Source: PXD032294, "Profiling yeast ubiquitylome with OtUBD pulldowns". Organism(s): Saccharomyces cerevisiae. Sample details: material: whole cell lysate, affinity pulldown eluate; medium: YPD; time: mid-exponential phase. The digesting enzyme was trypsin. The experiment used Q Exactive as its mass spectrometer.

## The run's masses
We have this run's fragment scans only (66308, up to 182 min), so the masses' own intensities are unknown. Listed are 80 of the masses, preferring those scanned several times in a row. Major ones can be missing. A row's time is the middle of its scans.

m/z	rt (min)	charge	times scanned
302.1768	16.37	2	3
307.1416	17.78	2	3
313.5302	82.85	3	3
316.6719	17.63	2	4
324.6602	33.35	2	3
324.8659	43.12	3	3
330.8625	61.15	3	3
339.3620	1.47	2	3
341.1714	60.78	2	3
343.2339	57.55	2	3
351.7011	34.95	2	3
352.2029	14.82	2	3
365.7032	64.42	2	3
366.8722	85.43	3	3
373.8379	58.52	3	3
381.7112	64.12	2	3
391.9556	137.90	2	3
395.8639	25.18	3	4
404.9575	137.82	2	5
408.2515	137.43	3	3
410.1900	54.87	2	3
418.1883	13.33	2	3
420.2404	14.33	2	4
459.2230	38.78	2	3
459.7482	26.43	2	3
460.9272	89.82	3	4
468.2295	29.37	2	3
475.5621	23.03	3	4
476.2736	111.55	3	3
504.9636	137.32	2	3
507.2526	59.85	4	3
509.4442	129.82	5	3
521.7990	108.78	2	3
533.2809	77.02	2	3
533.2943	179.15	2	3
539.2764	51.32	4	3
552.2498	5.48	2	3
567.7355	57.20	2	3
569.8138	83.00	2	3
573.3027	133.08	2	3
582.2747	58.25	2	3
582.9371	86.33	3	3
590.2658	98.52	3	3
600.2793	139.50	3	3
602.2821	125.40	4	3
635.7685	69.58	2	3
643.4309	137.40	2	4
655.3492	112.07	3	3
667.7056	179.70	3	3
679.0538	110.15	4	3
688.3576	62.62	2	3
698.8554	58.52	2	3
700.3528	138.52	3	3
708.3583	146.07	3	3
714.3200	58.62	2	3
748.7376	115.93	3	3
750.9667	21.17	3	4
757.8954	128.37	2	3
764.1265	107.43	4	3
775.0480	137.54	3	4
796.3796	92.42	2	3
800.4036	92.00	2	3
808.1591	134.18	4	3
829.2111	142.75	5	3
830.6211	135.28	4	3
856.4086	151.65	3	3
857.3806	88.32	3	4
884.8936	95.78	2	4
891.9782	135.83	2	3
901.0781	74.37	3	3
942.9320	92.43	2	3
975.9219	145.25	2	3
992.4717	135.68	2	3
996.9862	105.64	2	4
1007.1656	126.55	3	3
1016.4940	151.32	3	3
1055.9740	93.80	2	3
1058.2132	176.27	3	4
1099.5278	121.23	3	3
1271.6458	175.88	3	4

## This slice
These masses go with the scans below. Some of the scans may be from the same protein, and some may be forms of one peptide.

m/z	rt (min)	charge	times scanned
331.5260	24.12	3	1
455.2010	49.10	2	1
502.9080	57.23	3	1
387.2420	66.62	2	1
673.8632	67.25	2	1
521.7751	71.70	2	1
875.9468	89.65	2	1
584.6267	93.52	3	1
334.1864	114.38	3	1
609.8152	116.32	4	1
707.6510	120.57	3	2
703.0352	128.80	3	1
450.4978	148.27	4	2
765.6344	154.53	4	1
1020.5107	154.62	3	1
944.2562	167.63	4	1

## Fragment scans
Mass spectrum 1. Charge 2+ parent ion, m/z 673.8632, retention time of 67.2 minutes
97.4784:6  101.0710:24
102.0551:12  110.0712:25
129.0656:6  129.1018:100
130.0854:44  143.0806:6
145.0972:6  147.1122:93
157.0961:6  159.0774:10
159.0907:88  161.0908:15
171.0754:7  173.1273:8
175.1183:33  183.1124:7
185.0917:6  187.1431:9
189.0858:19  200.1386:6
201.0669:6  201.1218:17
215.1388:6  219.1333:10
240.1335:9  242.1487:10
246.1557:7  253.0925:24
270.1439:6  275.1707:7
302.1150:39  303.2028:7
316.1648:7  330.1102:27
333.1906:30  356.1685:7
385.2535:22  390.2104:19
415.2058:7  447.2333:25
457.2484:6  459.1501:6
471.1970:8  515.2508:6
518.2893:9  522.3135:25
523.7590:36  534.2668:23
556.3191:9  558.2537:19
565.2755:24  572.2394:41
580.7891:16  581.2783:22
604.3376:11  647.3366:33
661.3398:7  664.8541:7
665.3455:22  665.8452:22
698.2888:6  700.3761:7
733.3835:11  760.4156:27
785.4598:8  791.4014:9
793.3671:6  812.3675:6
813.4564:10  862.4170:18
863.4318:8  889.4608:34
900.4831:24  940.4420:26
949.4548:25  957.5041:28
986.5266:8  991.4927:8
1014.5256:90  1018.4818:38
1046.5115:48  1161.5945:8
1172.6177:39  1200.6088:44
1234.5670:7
Interpretation: RAQTVGSLSGGWK [very strong]
Protein: [NU+] prion formation protein 1 (NEW1, Q08972)
Fragment assignments:
129.1018: y(1)-H2O
147.1122: y(1)
1014.5256: b(11)
159.0907: W immonium
1200.6088: b(12)
130.0854: y(1)-NH3
1172.6177: y(12)-H2O
333.1906: y(2)
957.5041: b(10)
447.2333: y(4)
900.4831: b(9)
101.0710: Q immonium
534.2668: y(5)
665.8452: p-NH3 2+ iso1
665.3455: p-NH3 2+
390.2104: y(3)
813.4564: b(8)
791.4014: y(8)
556.3191: b(5)
785.4598: a(8)
664.8541: p-H2O 2+
700.3761: b(7)
316.1648: y(2)-NH3
457.2484: b(4)

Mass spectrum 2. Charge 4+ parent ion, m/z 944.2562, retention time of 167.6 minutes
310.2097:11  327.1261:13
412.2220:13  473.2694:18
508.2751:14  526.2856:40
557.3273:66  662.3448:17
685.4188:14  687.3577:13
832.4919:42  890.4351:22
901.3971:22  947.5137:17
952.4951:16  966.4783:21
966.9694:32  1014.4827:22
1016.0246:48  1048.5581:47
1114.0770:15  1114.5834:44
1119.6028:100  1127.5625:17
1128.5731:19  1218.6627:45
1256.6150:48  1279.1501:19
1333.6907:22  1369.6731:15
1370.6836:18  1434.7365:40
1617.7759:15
Interpretation: IREDSANDLLELTFKDAVPVLTDVATDFKPELAK [very strong]
Protein: [NU+] prion formation protein 1 (NEW1, Q08972)
Fragment assignments:
1119.6028: y(10)
557.3273: y(5)
1256.6150: b(11)
1016.0246: b(18) 2+
1048.5581: y(9)
1218.6627: y(11)
832.4919: y(7)
1434.7365: y(13)
526.2856: PVLTD internal
1333.6907: y(12)
901.3971: b(8)
1014.4827: b(9)
966.4783: b(17) 2+
1128.5731: b(10) iso1
1370.6836: b(12) iso1
1127.5625: b(10)
947.5137: y(8)
1617.7759: b(14)
1114.0770: b(20) 2+
1369.6731: b(12)
685.4188: y(6)
310.2097: PVL internal

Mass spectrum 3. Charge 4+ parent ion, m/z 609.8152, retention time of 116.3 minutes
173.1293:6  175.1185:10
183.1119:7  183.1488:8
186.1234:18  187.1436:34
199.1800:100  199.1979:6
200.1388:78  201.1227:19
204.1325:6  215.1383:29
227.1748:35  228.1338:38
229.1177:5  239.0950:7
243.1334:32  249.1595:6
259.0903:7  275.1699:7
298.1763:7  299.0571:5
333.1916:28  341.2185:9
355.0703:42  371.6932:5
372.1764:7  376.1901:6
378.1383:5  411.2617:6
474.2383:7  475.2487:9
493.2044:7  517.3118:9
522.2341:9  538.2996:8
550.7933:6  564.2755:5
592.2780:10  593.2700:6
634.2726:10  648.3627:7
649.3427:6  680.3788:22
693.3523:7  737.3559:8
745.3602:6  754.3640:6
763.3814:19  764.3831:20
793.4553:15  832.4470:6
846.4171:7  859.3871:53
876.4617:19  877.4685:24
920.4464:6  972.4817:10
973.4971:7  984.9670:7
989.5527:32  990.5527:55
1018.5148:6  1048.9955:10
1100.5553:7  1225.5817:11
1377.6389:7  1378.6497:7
Interpretation: LIIEEFGKEGNSTGEKIEEWK [strong]
Protein: [NU+] prion formation protein 1 (NEW1, Q08972)
Fragment assignments:
199.1800: a(2)
227.1748: b(2)
333.1916: y(2)
1048.9955: y(18) 2+
737.3559: y(19) 3+
1378.6497: y(12) iso1
846.4171: y(15) 2+
1377.6389: y(12)
1018.5148: y(8)
832.4470: y(6)

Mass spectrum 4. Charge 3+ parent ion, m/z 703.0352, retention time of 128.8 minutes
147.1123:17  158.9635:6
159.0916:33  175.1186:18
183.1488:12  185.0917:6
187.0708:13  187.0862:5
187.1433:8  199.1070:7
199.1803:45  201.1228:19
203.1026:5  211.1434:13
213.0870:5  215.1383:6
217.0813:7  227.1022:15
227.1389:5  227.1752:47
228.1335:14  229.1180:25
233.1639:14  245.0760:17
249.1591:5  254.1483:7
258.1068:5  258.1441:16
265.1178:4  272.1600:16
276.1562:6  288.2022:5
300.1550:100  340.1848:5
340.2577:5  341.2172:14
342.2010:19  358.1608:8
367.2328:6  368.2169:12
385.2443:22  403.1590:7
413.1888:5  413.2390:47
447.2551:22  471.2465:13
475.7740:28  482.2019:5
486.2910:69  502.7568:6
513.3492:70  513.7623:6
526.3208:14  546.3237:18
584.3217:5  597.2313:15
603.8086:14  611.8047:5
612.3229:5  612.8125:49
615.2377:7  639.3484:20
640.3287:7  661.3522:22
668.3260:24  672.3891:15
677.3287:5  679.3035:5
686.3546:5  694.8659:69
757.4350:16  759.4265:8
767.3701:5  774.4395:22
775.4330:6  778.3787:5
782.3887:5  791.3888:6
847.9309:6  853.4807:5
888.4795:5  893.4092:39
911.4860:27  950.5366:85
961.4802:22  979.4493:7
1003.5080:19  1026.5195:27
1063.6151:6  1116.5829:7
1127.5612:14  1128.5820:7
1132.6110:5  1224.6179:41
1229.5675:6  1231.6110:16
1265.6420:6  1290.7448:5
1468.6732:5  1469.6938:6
Interpretation: ADILLLDEPTN[+0.9840]HLDVSNVK [very strong]
Protein: [NU+] prion formation protein 1 (NEW1, Q08972)
Fragment assignments:
300.1550: b(3)
612.8125: y(11) 2+
413.2390: b(4)
1224.6179: y(11)
911.4860: y(8)
1026.5195: y(9)
668.3260: y(12)-H2O 2+
447.2551: y(4)
774.4395: y(7)
385.2443: a(4)
661.3522: y(6)
342.2010: DIL internal
546.3237: y(5)
147.1123: y(1)
272.1600: a(3)
1127.5612: y(10)
603.8086: y(11)-H2O 2+
526.3208: b(5)
187.0708: b(2)
471.2465: LLDE internal
358.1608: LDE internal
513.7623: y(9) 2+
791.3888: y(14) 2+
847.9309: y(15) 2+
782.3887: y(14)-H2O 2+
679.3035: PTN[+0.9840]HLD internal
677.3287: y(12) 2+
1468.6732: y(13)
340.2577: ILL internal

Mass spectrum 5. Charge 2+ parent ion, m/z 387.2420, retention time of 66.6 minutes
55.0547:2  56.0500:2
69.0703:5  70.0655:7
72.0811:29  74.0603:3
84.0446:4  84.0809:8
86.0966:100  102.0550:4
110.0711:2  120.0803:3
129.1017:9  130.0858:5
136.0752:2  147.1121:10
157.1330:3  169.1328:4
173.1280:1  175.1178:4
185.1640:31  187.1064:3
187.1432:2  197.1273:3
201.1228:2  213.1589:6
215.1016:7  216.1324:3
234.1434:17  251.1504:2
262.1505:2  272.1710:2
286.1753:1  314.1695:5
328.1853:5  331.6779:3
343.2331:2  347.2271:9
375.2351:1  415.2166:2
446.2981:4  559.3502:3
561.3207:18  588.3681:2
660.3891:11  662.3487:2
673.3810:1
Interpretation: IVDVLSK [very strong]
Protein: [NU+] prion formation protein 1 (NEW1, Q08972)
Fragment assignments:
86.0966: L/I immonium
185.1640: a(2)
72.0811: V immonium
561.3207: y(5)
234.1434: y(2)
660.3891: y(6)
147.1121: y(1)
129.1017: y(1)-H2O
347.2271: y(3)
84.0809: K-NH3 immonium
215.1016: VD internal
213.1589: b(2)
130.0858: y(1)-NH3
314.1695: VDV internal
328.1853: b(3)
446.2981: y(4)
216.1324: y(2)-H2O
187.1064: VD-CO internal
415.2166: DVLS internal
201.1228: LS internal
173.1280: LS-CO internal

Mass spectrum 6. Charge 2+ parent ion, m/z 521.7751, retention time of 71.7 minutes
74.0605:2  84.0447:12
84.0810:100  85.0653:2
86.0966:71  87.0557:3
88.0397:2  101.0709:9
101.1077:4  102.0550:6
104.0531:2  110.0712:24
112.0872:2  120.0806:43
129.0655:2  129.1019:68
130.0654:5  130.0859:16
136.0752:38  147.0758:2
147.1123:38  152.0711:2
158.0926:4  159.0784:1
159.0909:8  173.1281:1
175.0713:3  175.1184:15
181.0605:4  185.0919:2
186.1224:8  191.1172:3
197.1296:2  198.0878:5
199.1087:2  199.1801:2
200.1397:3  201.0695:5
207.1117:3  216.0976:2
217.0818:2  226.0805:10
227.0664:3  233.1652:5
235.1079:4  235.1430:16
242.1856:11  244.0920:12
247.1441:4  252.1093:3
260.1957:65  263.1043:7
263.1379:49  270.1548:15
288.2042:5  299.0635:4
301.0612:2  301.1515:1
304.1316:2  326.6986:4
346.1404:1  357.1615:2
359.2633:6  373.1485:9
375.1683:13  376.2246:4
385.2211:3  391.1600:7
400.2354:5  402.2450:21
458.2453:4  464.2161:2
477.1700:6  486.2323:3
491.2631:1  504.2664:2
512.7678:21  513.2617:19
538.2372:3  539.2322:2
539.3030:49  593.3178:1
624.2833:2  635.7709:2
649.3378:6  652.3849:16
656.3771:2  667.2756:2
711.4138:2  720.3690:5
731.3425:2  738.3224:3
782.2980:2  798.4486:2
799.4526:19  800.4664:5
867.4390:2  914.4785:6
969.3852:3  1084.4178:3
Interpretation: QDFIHNLR [very strong]
Protein: [NU+] prion formation protein 1 (NEW1, Q08972)
Fragment assignments:
86.0966: L/I immonium
539.3030: y(4)
120.0806: F immonium
110.0712: H immonium
512.7678: p-H2O 2+
402.2450: y(3)
513.2617: p-NH3 2+
799.4526: y(6)
652.3849: y(5)
175.1184: y(1)
270.1548: y(4) 2+
84.0447: Q-NH3 immonium
244.0920: b(2)
226.0805: b(2)-H2O
373.1485: b(3)-H2O
101.0709: a(1)
391.1600: b(3)
914.4785: y(7)
288.2042: y(2)
400.2354: y(6) 2+
158.0926: y(1)-NH3
326.6986: y(5) 2+
738.3224: b(6)-NH3
227.0664: b(2)-NH3
385.2211: y(3)-NH3
87.0557: N immonium
486.2323: b(4)-H2O
216.0976: a(2)
624.2833: b(5)-NH3
88.0397: D immonium
112.0872: R-NH3 immonium

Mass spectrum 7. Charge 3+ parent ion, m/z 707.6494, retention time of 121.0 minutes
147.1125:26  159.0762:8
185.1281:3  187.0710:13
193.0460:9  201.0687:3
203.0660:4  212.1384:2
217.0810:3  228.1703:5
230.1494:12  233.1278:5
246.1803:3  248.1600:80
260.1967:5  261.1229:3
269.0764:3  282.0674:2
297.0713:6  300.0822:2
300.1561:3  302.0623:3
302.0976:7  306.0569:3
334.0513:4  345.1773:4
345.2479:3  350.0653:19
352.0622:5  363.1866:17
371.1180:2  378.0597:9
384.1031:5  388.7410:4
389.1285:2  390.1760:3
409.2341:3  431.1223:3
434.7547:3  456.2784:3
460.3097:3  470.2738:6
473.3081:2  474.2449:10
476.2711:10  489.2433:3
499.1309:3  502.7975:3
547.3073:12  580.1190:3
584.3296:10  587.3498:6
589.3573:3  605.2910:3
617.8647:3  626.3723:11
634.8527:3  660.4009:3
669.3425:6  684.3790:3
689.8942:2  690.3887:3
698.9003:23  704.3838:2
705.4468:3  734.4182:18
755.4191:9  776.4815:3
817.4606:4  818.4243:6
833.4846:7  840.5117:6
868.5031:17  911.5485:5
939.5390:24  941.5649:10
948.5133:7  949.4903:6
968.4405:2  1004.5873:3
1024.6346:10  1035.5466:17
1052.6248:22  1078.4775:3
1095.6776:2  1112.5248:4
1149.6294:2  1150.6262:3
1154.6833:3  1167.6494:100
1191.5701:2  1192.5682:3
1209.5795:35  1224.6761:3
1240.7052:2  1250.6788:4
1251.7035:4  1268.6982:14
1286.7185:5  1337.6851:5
Interpretation: ADDSC[+45.9877]FVKPYMNDETVIK [very strong]
Protein: [NU+] prion formation protein 1 (NEW1, Q08972)
Fragment assignments:
1209.5795: y(10)
147.1125: y(1)
187.0710: b(2)
159.0762: a(2)
302.0976: b(3)
818.4243: y(7)
669.3425: y(11) 2+
260.1967: y(2)
1337.6851: y(11)
1112.5248: y(9)
605.2910: y(10) 2+
589.3573: y(5)
460.3097: y(4)
1192.5682: y(10)-NH3
704.3838: y(6)
1191.5701: y(10)-H2O
371.1180: b(4)-H2O
389.1285: b(4)

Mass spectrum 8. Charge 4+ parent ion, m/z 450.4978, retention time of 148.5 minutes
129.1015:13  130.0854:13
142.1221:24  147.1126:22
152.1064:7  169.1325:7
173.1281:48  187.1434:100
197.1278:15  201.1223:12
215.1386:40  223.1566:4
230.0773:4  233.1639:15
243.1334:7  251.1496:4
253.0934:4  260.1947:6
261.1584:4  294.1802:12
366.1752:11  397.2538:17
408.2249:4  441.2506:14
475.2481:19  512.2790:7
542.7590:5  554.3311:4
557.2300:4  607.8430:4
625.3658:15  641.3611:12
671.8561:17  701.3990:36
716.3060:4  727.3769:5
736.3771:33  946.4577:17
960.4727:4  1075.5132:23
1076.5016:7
Interpretation: LTLEEGRDFLLDHLK [very strong]
Protein: [NU+] prion formation protein 1 (NEW1, Q08972)
Fragment assignments:
187.1434: a(2)
215.1386: b(2)
736.3771: y(12) 2+
147.1126: y(1)
671.8561: y(11) 2+
397.2538: y(3)
233.1639: FL-CO internal
625.3658: y(5)
197.1278: b(2)-H2O
129.1015: y(1)-H2O
130.0854: y(1)-NH3
366.1752: LDH internal
512.2790: y(4)
243.1334: LE internal
260.1947: y(2)
727.3769: y(12)-H2O 2+
253.0934: DH internal
261.1584: FL internal
251.1496: HL internal

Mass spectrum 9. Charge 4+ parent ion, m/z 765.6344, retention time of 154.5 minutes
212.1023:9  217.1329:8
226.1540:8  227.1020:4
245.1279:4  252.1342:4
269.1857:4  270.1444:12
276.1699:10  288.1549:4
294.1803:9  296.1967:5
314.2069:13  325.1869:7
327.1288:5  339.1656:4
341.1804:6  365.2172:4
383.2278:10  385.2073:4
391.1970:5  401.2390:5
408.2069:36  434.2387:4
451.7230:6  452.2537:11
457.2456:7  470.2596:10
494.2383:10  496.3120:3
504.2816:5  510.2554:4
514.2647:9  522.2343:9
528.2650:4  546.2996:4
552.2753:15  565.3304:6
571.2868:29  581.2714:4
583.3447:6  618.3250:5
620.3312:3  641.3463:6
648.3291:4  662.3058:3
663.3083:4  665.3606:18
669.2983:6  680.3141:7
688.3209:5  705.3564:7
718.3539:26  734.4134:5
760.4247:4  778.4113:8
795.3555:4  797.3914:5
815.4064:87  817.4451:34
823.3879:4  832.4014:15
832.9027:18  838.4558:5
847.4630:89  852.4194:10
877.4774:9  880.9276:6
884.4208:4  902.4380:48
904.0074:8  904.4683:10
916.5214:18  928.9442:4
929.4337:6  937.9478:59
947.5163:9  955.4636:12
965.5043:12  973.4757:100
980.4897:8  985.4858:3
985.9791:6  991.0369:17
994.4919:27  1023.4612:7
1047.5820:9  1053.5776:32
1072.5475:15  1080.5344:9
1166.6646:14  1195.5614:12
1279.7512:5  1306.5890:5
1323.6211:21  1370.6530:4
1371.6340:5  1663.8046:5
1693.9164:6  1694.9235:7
Interpretation: FKDLNSFLDDQPKDPNLVASPFGGYFK [very strong]
Protein: [NU+] prion formation protein 1 (NEW1, Q08972)
Fragment assignments:
973.4757: y(9)
815.4064: y(7)
937.9478: b(16) 2+
902.4380: y(8)
408.2069: y(7) 2+
571.2868: y(5)
994.4919: b(17) 2+
718.3539: y(6)
1323.6211: b(11)
832.9027: b(14) 2+ iso1
665.3606: PKDPNL internal
832.4014: b(14) 2+
552.2753: PKDPN internal
1072.5475: y(10)
955.4636: y(9)-H2O
1195.5614: b(10)
965.5043: b(8)
852.4194: b(7)
276.1699: b(2)
212.1023: PN internal
294.1803: y(2)
514.2647: y(4)
522.2343: PFGGY internal
1080.5344: b(9)
226.1540: PK internal
217.1329: PF-CO internal
325.1869: PNL internal
705.3564: b(6)
457.2456: y(3)
341.1804: PKD internal
985.9791: b(17)-NH3 2+
880.9276: b(15) 2+
929.4337: b(16)-NH3 2+
669.2983: PFGGYF internal
451.7230: y(8) 2+
327.1288: DPN internal
1306.5890: b(11)-NH3
391.1970: b(3)
1663.8046: b(14)
618.3250: b(5)
504.2816: b(4)
528.2650: y(10)-NH3 2+
823.3879: b(14)-H2O 2+
884.4208: y(8)-H2O
928.9442: b(16)-H2O 2+
245.1279: PF internal
985.4858: b(17)-H2O 2+

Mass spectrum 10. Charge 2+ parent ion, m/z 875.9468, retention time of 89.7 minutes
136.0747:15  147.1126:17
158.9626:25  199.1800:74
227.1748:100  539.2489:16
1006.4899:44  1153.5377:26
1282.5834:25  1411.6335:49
Interpretation: LIIEEFGKEGNSTGEK [strong]
Protein: [NU+] prion formation protein 1 (NEW1, Q08972)
Fragment assignments:
227.1748: b(2)
199.1800: a(2)
1411.6335: y(13)
1006.4899: y(10)
1153.5377: y(11)
1282.5834: y(12)
147.1126: y(1)

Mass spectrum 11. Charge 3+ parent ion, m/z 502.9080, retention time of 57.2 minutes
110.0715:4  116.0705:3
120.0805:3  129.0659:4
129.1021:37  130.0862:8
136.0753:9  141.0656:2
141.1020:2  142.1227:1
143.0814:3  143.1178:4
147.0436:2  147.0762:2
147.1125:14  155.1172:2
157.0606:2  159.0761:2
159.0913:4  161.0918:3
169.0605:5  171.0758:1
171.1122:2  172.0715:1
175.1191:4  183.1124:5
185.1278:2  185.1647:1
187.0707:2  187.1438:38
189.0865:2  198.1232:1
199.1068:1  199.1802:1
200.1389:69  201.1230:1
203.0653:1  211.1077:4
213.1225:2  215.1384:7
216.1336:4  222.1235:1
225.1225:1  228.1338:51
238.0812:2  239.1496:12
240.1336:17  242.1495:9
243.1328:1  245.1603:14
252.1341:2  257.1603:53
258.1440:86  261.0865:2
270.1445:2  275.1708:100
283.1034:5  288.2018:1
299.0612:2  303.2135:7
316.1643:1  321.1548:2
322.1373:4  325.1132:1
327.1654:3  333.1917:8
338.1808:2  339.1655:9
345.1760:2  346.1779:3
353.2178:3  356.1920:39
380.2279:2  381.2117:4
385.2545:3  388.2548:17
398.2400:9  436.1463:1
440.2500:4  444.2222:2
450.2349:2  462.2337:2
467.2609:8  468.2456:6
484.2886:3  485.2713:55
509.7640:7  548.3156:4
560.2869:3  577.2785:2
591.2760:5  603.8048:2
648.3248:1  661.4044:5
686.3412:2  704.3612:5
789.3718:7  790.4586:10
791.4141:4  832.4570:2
Interpretation: EGNSTGEKIEEWK [strong]
Protein: [NU+] prion formation protein 1 (NEW1, Q08972)
Fragment assignments:
129.1021: y(1)-H2O
147.1125: y(1)
130.0862: y(1)-NH3
333.1917: y(2)
509.7640: y(8) 2+
704.3612: y(5)
169.0605: b(2)-H2O
591.2760: y(4)
283.1034: b(3)-H2O
159.0913: W immonium
560.2869: y(9) 2+
603.8048: y(10) 2+
159.0761: a(2)
832.4570: y(6)
462.2337: y(3)
187.0707: b(2)
444.2222: y(3)-H2O
316.1643: y(2)-NH3

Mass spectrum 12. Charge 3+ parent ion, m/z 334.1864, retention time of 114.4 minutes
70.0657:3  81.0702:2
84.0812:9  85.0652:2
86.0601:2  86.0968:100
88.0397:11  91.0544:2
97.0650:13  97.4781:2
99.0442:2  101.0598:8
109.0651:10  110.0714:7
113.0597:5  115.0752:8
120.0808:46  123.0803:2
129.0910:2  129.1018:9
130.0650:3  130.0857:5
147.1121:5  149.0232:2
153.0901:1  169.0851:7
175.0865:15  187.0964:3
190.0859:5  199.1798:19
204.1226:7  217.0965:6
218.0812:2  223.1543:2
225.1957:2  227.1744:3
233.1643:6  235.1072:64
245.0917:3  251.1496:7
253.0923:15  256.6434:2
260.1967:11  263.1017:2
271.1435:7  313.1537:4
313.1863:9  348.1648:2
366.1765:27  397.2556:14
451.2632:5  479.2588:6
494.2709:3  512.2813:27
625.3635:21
Compared with scan 8, this peptide measures about 798.42 Da lighter. Shared peaks include that scan's y(1), y(2), y(3), y(4) and y(5).
Interpretation: DFLLDHLK [very strong]
Protein: [NU+] prion formation protein 1 (NEW1, Q08972)
Fragment assignments:
86.0968: L/I immonium
235.1072: a(2)
120.0808: F immonium
366.1765: LDH internal
512.2813: y(4)
625.3635: y(5)
199.1798: LL-CO internal
253.0923: DH internal
397.2556: y(3)
88.0397: a(1)
260.1967: y(2)
84.0812: K-NH3 immonium
313.1863: y(5) 2+
129.1018: y(1)-H2O
110.0714: H immonium
251.1496: HL internal
479.2588: LLDH internal
130.0857: y(1)-NH3
147.1121: y(1)
227.1744: LL internal
494.2709: y(4)-H2O
245.0917: b(2)-H2O
223.1543: HL-CO internal
256.6434: y(4) 2+
263.1017: b(2)

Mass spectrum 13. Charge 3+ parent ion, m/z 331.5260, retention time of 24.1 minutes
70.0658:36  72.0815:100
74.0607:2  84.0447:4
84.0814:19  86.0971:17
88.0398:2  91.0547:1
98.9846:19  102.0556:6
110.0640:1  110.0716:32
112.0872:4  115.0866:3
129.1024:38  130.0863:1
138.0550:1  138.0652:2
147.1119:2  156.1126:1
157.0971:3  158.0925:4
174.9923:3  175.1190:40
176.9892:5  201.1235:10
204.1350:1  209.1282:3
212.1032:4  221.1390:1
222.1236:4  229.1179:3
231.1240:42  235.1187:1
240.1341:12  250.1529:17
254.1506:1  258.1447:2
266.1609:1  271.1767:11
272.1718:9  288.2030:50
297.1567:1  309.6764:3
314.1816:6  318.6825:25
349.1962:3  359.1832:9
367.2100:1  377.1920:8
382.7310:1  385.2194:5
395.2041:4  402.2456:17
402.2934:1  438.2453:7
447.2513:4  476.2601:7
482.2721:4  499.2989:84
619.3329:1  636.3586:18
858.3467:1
Interpretation: VEKHPNLR [very strong]
Protein: [NU+] prion formation protein 1 (NEW1, Q08972)
Fragment assignments:
72.0815: V immonium
499.2989: y(4)
288.2030: y(2)
175.1190: y(1)
70.0658: P immonium
110.0716: H immonium
318.6825: y(5) 2+
84.0814: K-NH3 immonium
636.3586: y(5)
86.0971: L/I immonium
250.1529: y(4) 2+
402.2456: y(3)
240.1341: EK-H2O internal
271.1767: y(2)-NH3
201.1235: a(2)
377.1920: EKH-H2O internal
438.2453: y(7)-H2O 2+
476.2601: b(4)-H2O
102.0556: E immonium
385.2194: y(3)-NH3
84.0447: E-H2O immonium
158.0925: y(1)-NH3
482.2721: y(4)-NH3
395.2041: EKH internal
112.0872: R-NH3 immonium
212.1032: PN internal
447.2513: y(7) 2+
229.1179: b(2)
258.1447: EK internal
266.1609: KH internal
235.1187: HP internal
619.3329: y(5)-NH3
382.7310: y(6) 2+

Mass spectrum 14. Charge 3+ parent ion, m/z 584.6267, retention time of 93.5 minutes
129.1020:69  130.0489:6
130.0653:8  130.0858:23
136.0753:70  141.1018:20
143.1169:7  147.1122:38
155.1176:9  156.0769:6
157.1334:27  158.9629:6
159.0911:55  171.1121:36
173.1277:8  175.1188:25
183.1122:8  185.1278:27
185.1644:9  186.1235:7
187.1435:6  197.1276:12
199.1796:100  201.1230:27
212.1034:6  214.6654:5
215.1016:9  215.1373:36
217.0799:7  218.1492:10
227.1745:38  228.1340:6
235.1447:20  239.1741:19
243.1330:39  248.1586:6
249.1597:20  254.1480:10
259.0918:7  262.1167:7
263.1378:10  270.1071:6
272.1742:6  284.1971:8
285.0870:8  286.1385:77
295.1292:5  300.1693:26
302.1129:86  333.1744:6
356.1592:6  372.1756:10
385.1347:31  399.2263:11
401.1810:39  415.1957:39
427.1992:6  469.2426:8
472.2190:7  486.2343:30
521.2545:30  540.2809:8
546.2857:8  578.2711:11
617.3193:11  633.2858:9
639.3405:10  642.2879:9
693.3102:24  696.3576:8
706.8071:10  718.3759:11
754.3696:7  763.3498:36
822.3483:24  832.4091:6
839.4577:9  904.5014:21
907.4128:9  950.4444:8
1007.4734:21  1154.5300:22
Relative to scan 10, this peptide measures about 0.98 Da heavier. Recurring here: scan 10's b(2) and y(1). Moved by the same mass: that scan's y(10) to 1007.4734, y(11) to 1154.5300.
Interpretation: LIIEEFGKEGN[+0.9840]STGEK [very strong]
Protein: [NU+] prion formation protein 1 (NEW1, Q08972)
Fragment assignments:
199.1796: a(2)
129.1020: y(1)-H2O
227.1745: b(2)
147.1122: y(1)
763.3498: y(14) 2+
521.2545: y(5)
822.3483: y(8)
693.3102: y(7)
130.0858: y(1)-NH3
1154.5300: y(11)
1007.4734: y(10)
706.8071: y(13) 2+
372.1756: IEE internal
642.2879: y(12) 2+
633.2858: y(12)-H2O 2+
950.4444: y(9)
333.1744: y(3)

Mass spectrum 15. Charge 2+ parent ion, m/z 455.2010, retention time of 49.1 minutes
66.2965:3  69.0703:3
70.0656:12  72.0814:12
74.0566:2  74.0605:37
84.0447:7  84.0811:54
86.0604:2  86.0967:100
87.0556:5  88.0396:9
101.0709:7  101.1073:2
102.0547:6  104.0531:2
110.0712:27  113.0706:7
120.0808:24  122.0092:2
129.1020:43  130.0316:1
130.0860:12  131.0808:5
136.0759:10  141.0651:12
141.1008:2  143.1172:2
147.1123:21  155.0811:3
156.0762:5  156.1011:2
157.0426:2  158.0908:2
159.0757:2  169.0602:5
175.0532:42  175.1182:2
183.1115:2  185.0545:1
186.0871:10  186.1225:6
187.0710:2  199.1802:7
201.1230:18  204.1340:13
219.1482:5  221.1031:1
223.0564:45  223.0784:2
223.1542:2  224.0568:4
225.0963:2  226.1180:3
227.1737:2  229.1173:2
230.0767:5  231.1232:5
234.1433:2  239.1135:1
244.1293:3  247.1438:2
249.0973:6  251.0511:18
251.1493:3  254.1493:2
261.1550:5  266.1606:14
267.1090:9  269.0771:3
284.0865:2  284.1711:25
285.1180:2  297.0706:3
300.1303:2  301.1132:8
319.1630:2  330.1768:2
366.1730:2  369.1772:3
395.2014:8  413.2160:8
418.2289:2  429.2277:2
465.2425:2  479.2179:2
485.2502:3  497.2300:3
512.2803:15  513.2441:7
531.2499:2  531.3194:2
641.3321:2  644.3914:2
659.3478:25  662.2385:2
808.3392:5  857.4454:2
Interpretation: TC[+45.9877]FVEHK [very strong]
Protein: [NU+] prion formation protein 1 (NEW1, Q08972)
Fragment assignments:
84.0811: K-NH3 immonium
223.0564: a(2)
129.1020: y(1)-H2O
74.0605: a(1)
110.0712: H immonium
284.1711: y(2)
659.3478: y(5)
120.0808: F immonium
147.1123: y(1)
251.0511: b(2)
512.2803: y(4)
266.1606: y(2)-H2O
72.0814: V immonium
130.0860: y(1)-NH3
413.2160: y(3)
395.2014: y(3)-H2O
84.0447: E-H2O immonium
513.2441: FVEH internal
102.0547: E immonium
808.3392: y(6)
366.1730: VEH internal
330.1768: y(5) 2+
101.1073: K immonium
641.3321: y(5)-H2O

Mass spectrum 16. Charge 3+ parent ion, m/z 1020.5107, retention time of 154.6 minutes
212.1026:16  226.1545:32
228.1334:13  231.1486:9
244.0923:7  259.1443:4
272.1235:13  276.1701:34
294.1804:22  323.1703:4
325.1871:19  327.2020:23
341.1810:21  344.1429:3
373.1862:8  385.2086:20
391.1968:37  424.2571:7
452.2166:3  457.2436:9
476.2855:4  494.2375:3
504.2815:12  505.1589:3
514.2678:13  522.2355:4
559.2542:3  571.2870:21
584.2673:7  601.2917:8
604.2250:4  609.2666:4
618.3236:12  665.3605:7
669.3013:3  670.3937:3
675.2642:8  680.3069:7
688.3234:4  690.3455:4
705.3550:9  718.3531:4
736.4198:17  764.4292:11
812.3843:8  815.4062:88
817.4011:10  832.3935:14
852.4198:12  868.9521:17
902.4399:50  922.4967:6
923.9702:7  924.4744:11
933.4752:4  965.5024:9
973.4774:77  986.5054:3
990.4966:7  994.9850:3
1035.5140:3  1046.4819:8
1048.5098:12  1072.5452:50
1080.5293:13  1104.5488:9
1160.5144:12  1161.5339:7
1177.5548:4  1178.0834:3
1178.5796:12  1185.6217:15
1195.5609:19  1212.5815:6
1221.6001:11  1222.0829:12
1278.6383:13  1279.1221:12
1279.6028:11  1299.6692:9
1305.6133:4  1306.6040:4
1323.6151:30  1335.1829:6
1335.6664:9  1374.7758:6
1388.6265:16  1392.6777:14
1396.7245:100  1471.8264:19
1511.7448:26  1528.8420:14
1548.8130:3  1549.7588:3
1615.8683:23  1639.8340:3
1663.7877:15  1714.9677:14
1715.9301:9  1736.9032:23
Same neutral mass as scan 9, in a different charge state and at about the same time. Recurring here: that scan's y(3), y(4), y(5), y(6), y(7), y(8), y(9) and y(10).
Interpretation: FKDLNSFLDDQPKDPNLVASPFGGYFK [very strong]
Protein: [NU+] prion formation protein 1 (NEW1, Q08972)
Fragment assignments:
1396.7245: y(13)
815.4062: y(7)
973.4774: y(9)
1072.5452: y(10)
902.4399: y(8)
391.1968: b(3)
276.1701: b(2)
226.1545: PK internal
1323.6151: b(11)
1511.7448: y(14)
1736.9032: y(16)
327.2020: NLV internal
294.1804: y(2)
341.1810: PKD internal
571.2870: y(5)
1195.5609: b(10)
325.1871: PNL internal
868.9521: y(16) 2+
212.1026: PN internal
1663.7877: b(14)
1185.6217: y(11)
832.3935: b(14) 2+
1392.6777: y(25) 2+
1080.5293: b(9)
514.2678: y(4)
228.1334: LN internal
618.3236: b(5)
852.4198: b(7)
504.2815: b(4)
1221.6001: y(22) 2+
924.4744: y(17)-NH3 2+
1104.5488: y(20) 2+
457.2436: y(3)
965.5024: b(8)
705.3550: b(6)
1299.6692: y(12)
601.2917: b(5)-NH3
373.1862: b(3)-H2O
923.9702: y(17)-H2O 2+
665.3605: PKDPNL internal
990.4966: y(18) 2+
244.0923: DQ internal
424.2571: PNLV internal
688.3234: b(6)-NH3
259.1443: b(2)-NH3
1306.6040: b(11)-NH3
718.3531: y(6)
522.2355: PFGGY internal
1177.5548: b(10)-H2O
476.2855: a(4)
1305.6133: b(11)-H2O
690.3455: y(13)-NH3 2+
344.1429: LDD internal
669.3013: PFGGYF internal
1178.0834: y(21) 2+
1035.5140: b(18)-NH3 2+
1639.8340: y(15)

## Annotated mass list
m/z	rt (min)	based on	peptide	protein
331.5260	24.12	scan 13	VEKHPNLR	NEW1
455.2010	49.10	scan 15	TC[+45.9877]FVEHK	NEW1
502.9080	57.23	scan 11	EGNSTGEKIEEWK	NEW1
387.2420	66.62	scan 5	IVDVLSK	NEW1
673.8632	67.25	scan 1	RAQTVGSLSGGWK	NEW1
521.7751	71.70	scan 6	QDFIHNLR	NEW1
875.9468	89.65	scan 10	LIIEEFGKEGNSTGEK	NEW1
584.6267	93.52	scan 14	LIIEEFGKEGN[+0.9840]STGEK	NEW1
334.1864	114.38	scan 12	DFLLDHLK	NEW1
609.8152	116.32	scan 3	LIIEEFGKEGNSTGEKIEEWK	NEW1
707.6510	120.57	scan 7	ADDSC[+45.9877]FVKPYMNDETVIK	NEW1
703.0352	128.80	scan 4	ADILLLDEPTN[+0.9840]HLDVSNVK	NEW1
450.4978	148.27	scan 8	LTLEEGRDFLLDHLK	NEW1
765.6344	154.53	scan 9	FKDLNSFLDDQPKDPNLVASPFGGYFK	NEW1
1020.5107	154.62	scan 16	FKDLNSFLDDQPKDPNLVASPFGGYFK	NEW1
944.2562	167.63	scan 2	IREDSANDLLELTFKDAVPVLTDVATDFKPELAK	NEW1

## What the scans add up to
- Scans 1, 2, 3, 4, 5, 6, 7, 8, 9, 10, 11, 12, 13, 14, 15 and 16: 14 peptides of [NU+] prion formation protein 1 (NEW1, Q08972). These scans cover residues 6-32, 163-190, 294-327, 474-488, 492-509, 547-554, 633-639, 681-693, 706-724 and 870-877 of its 1196 residues.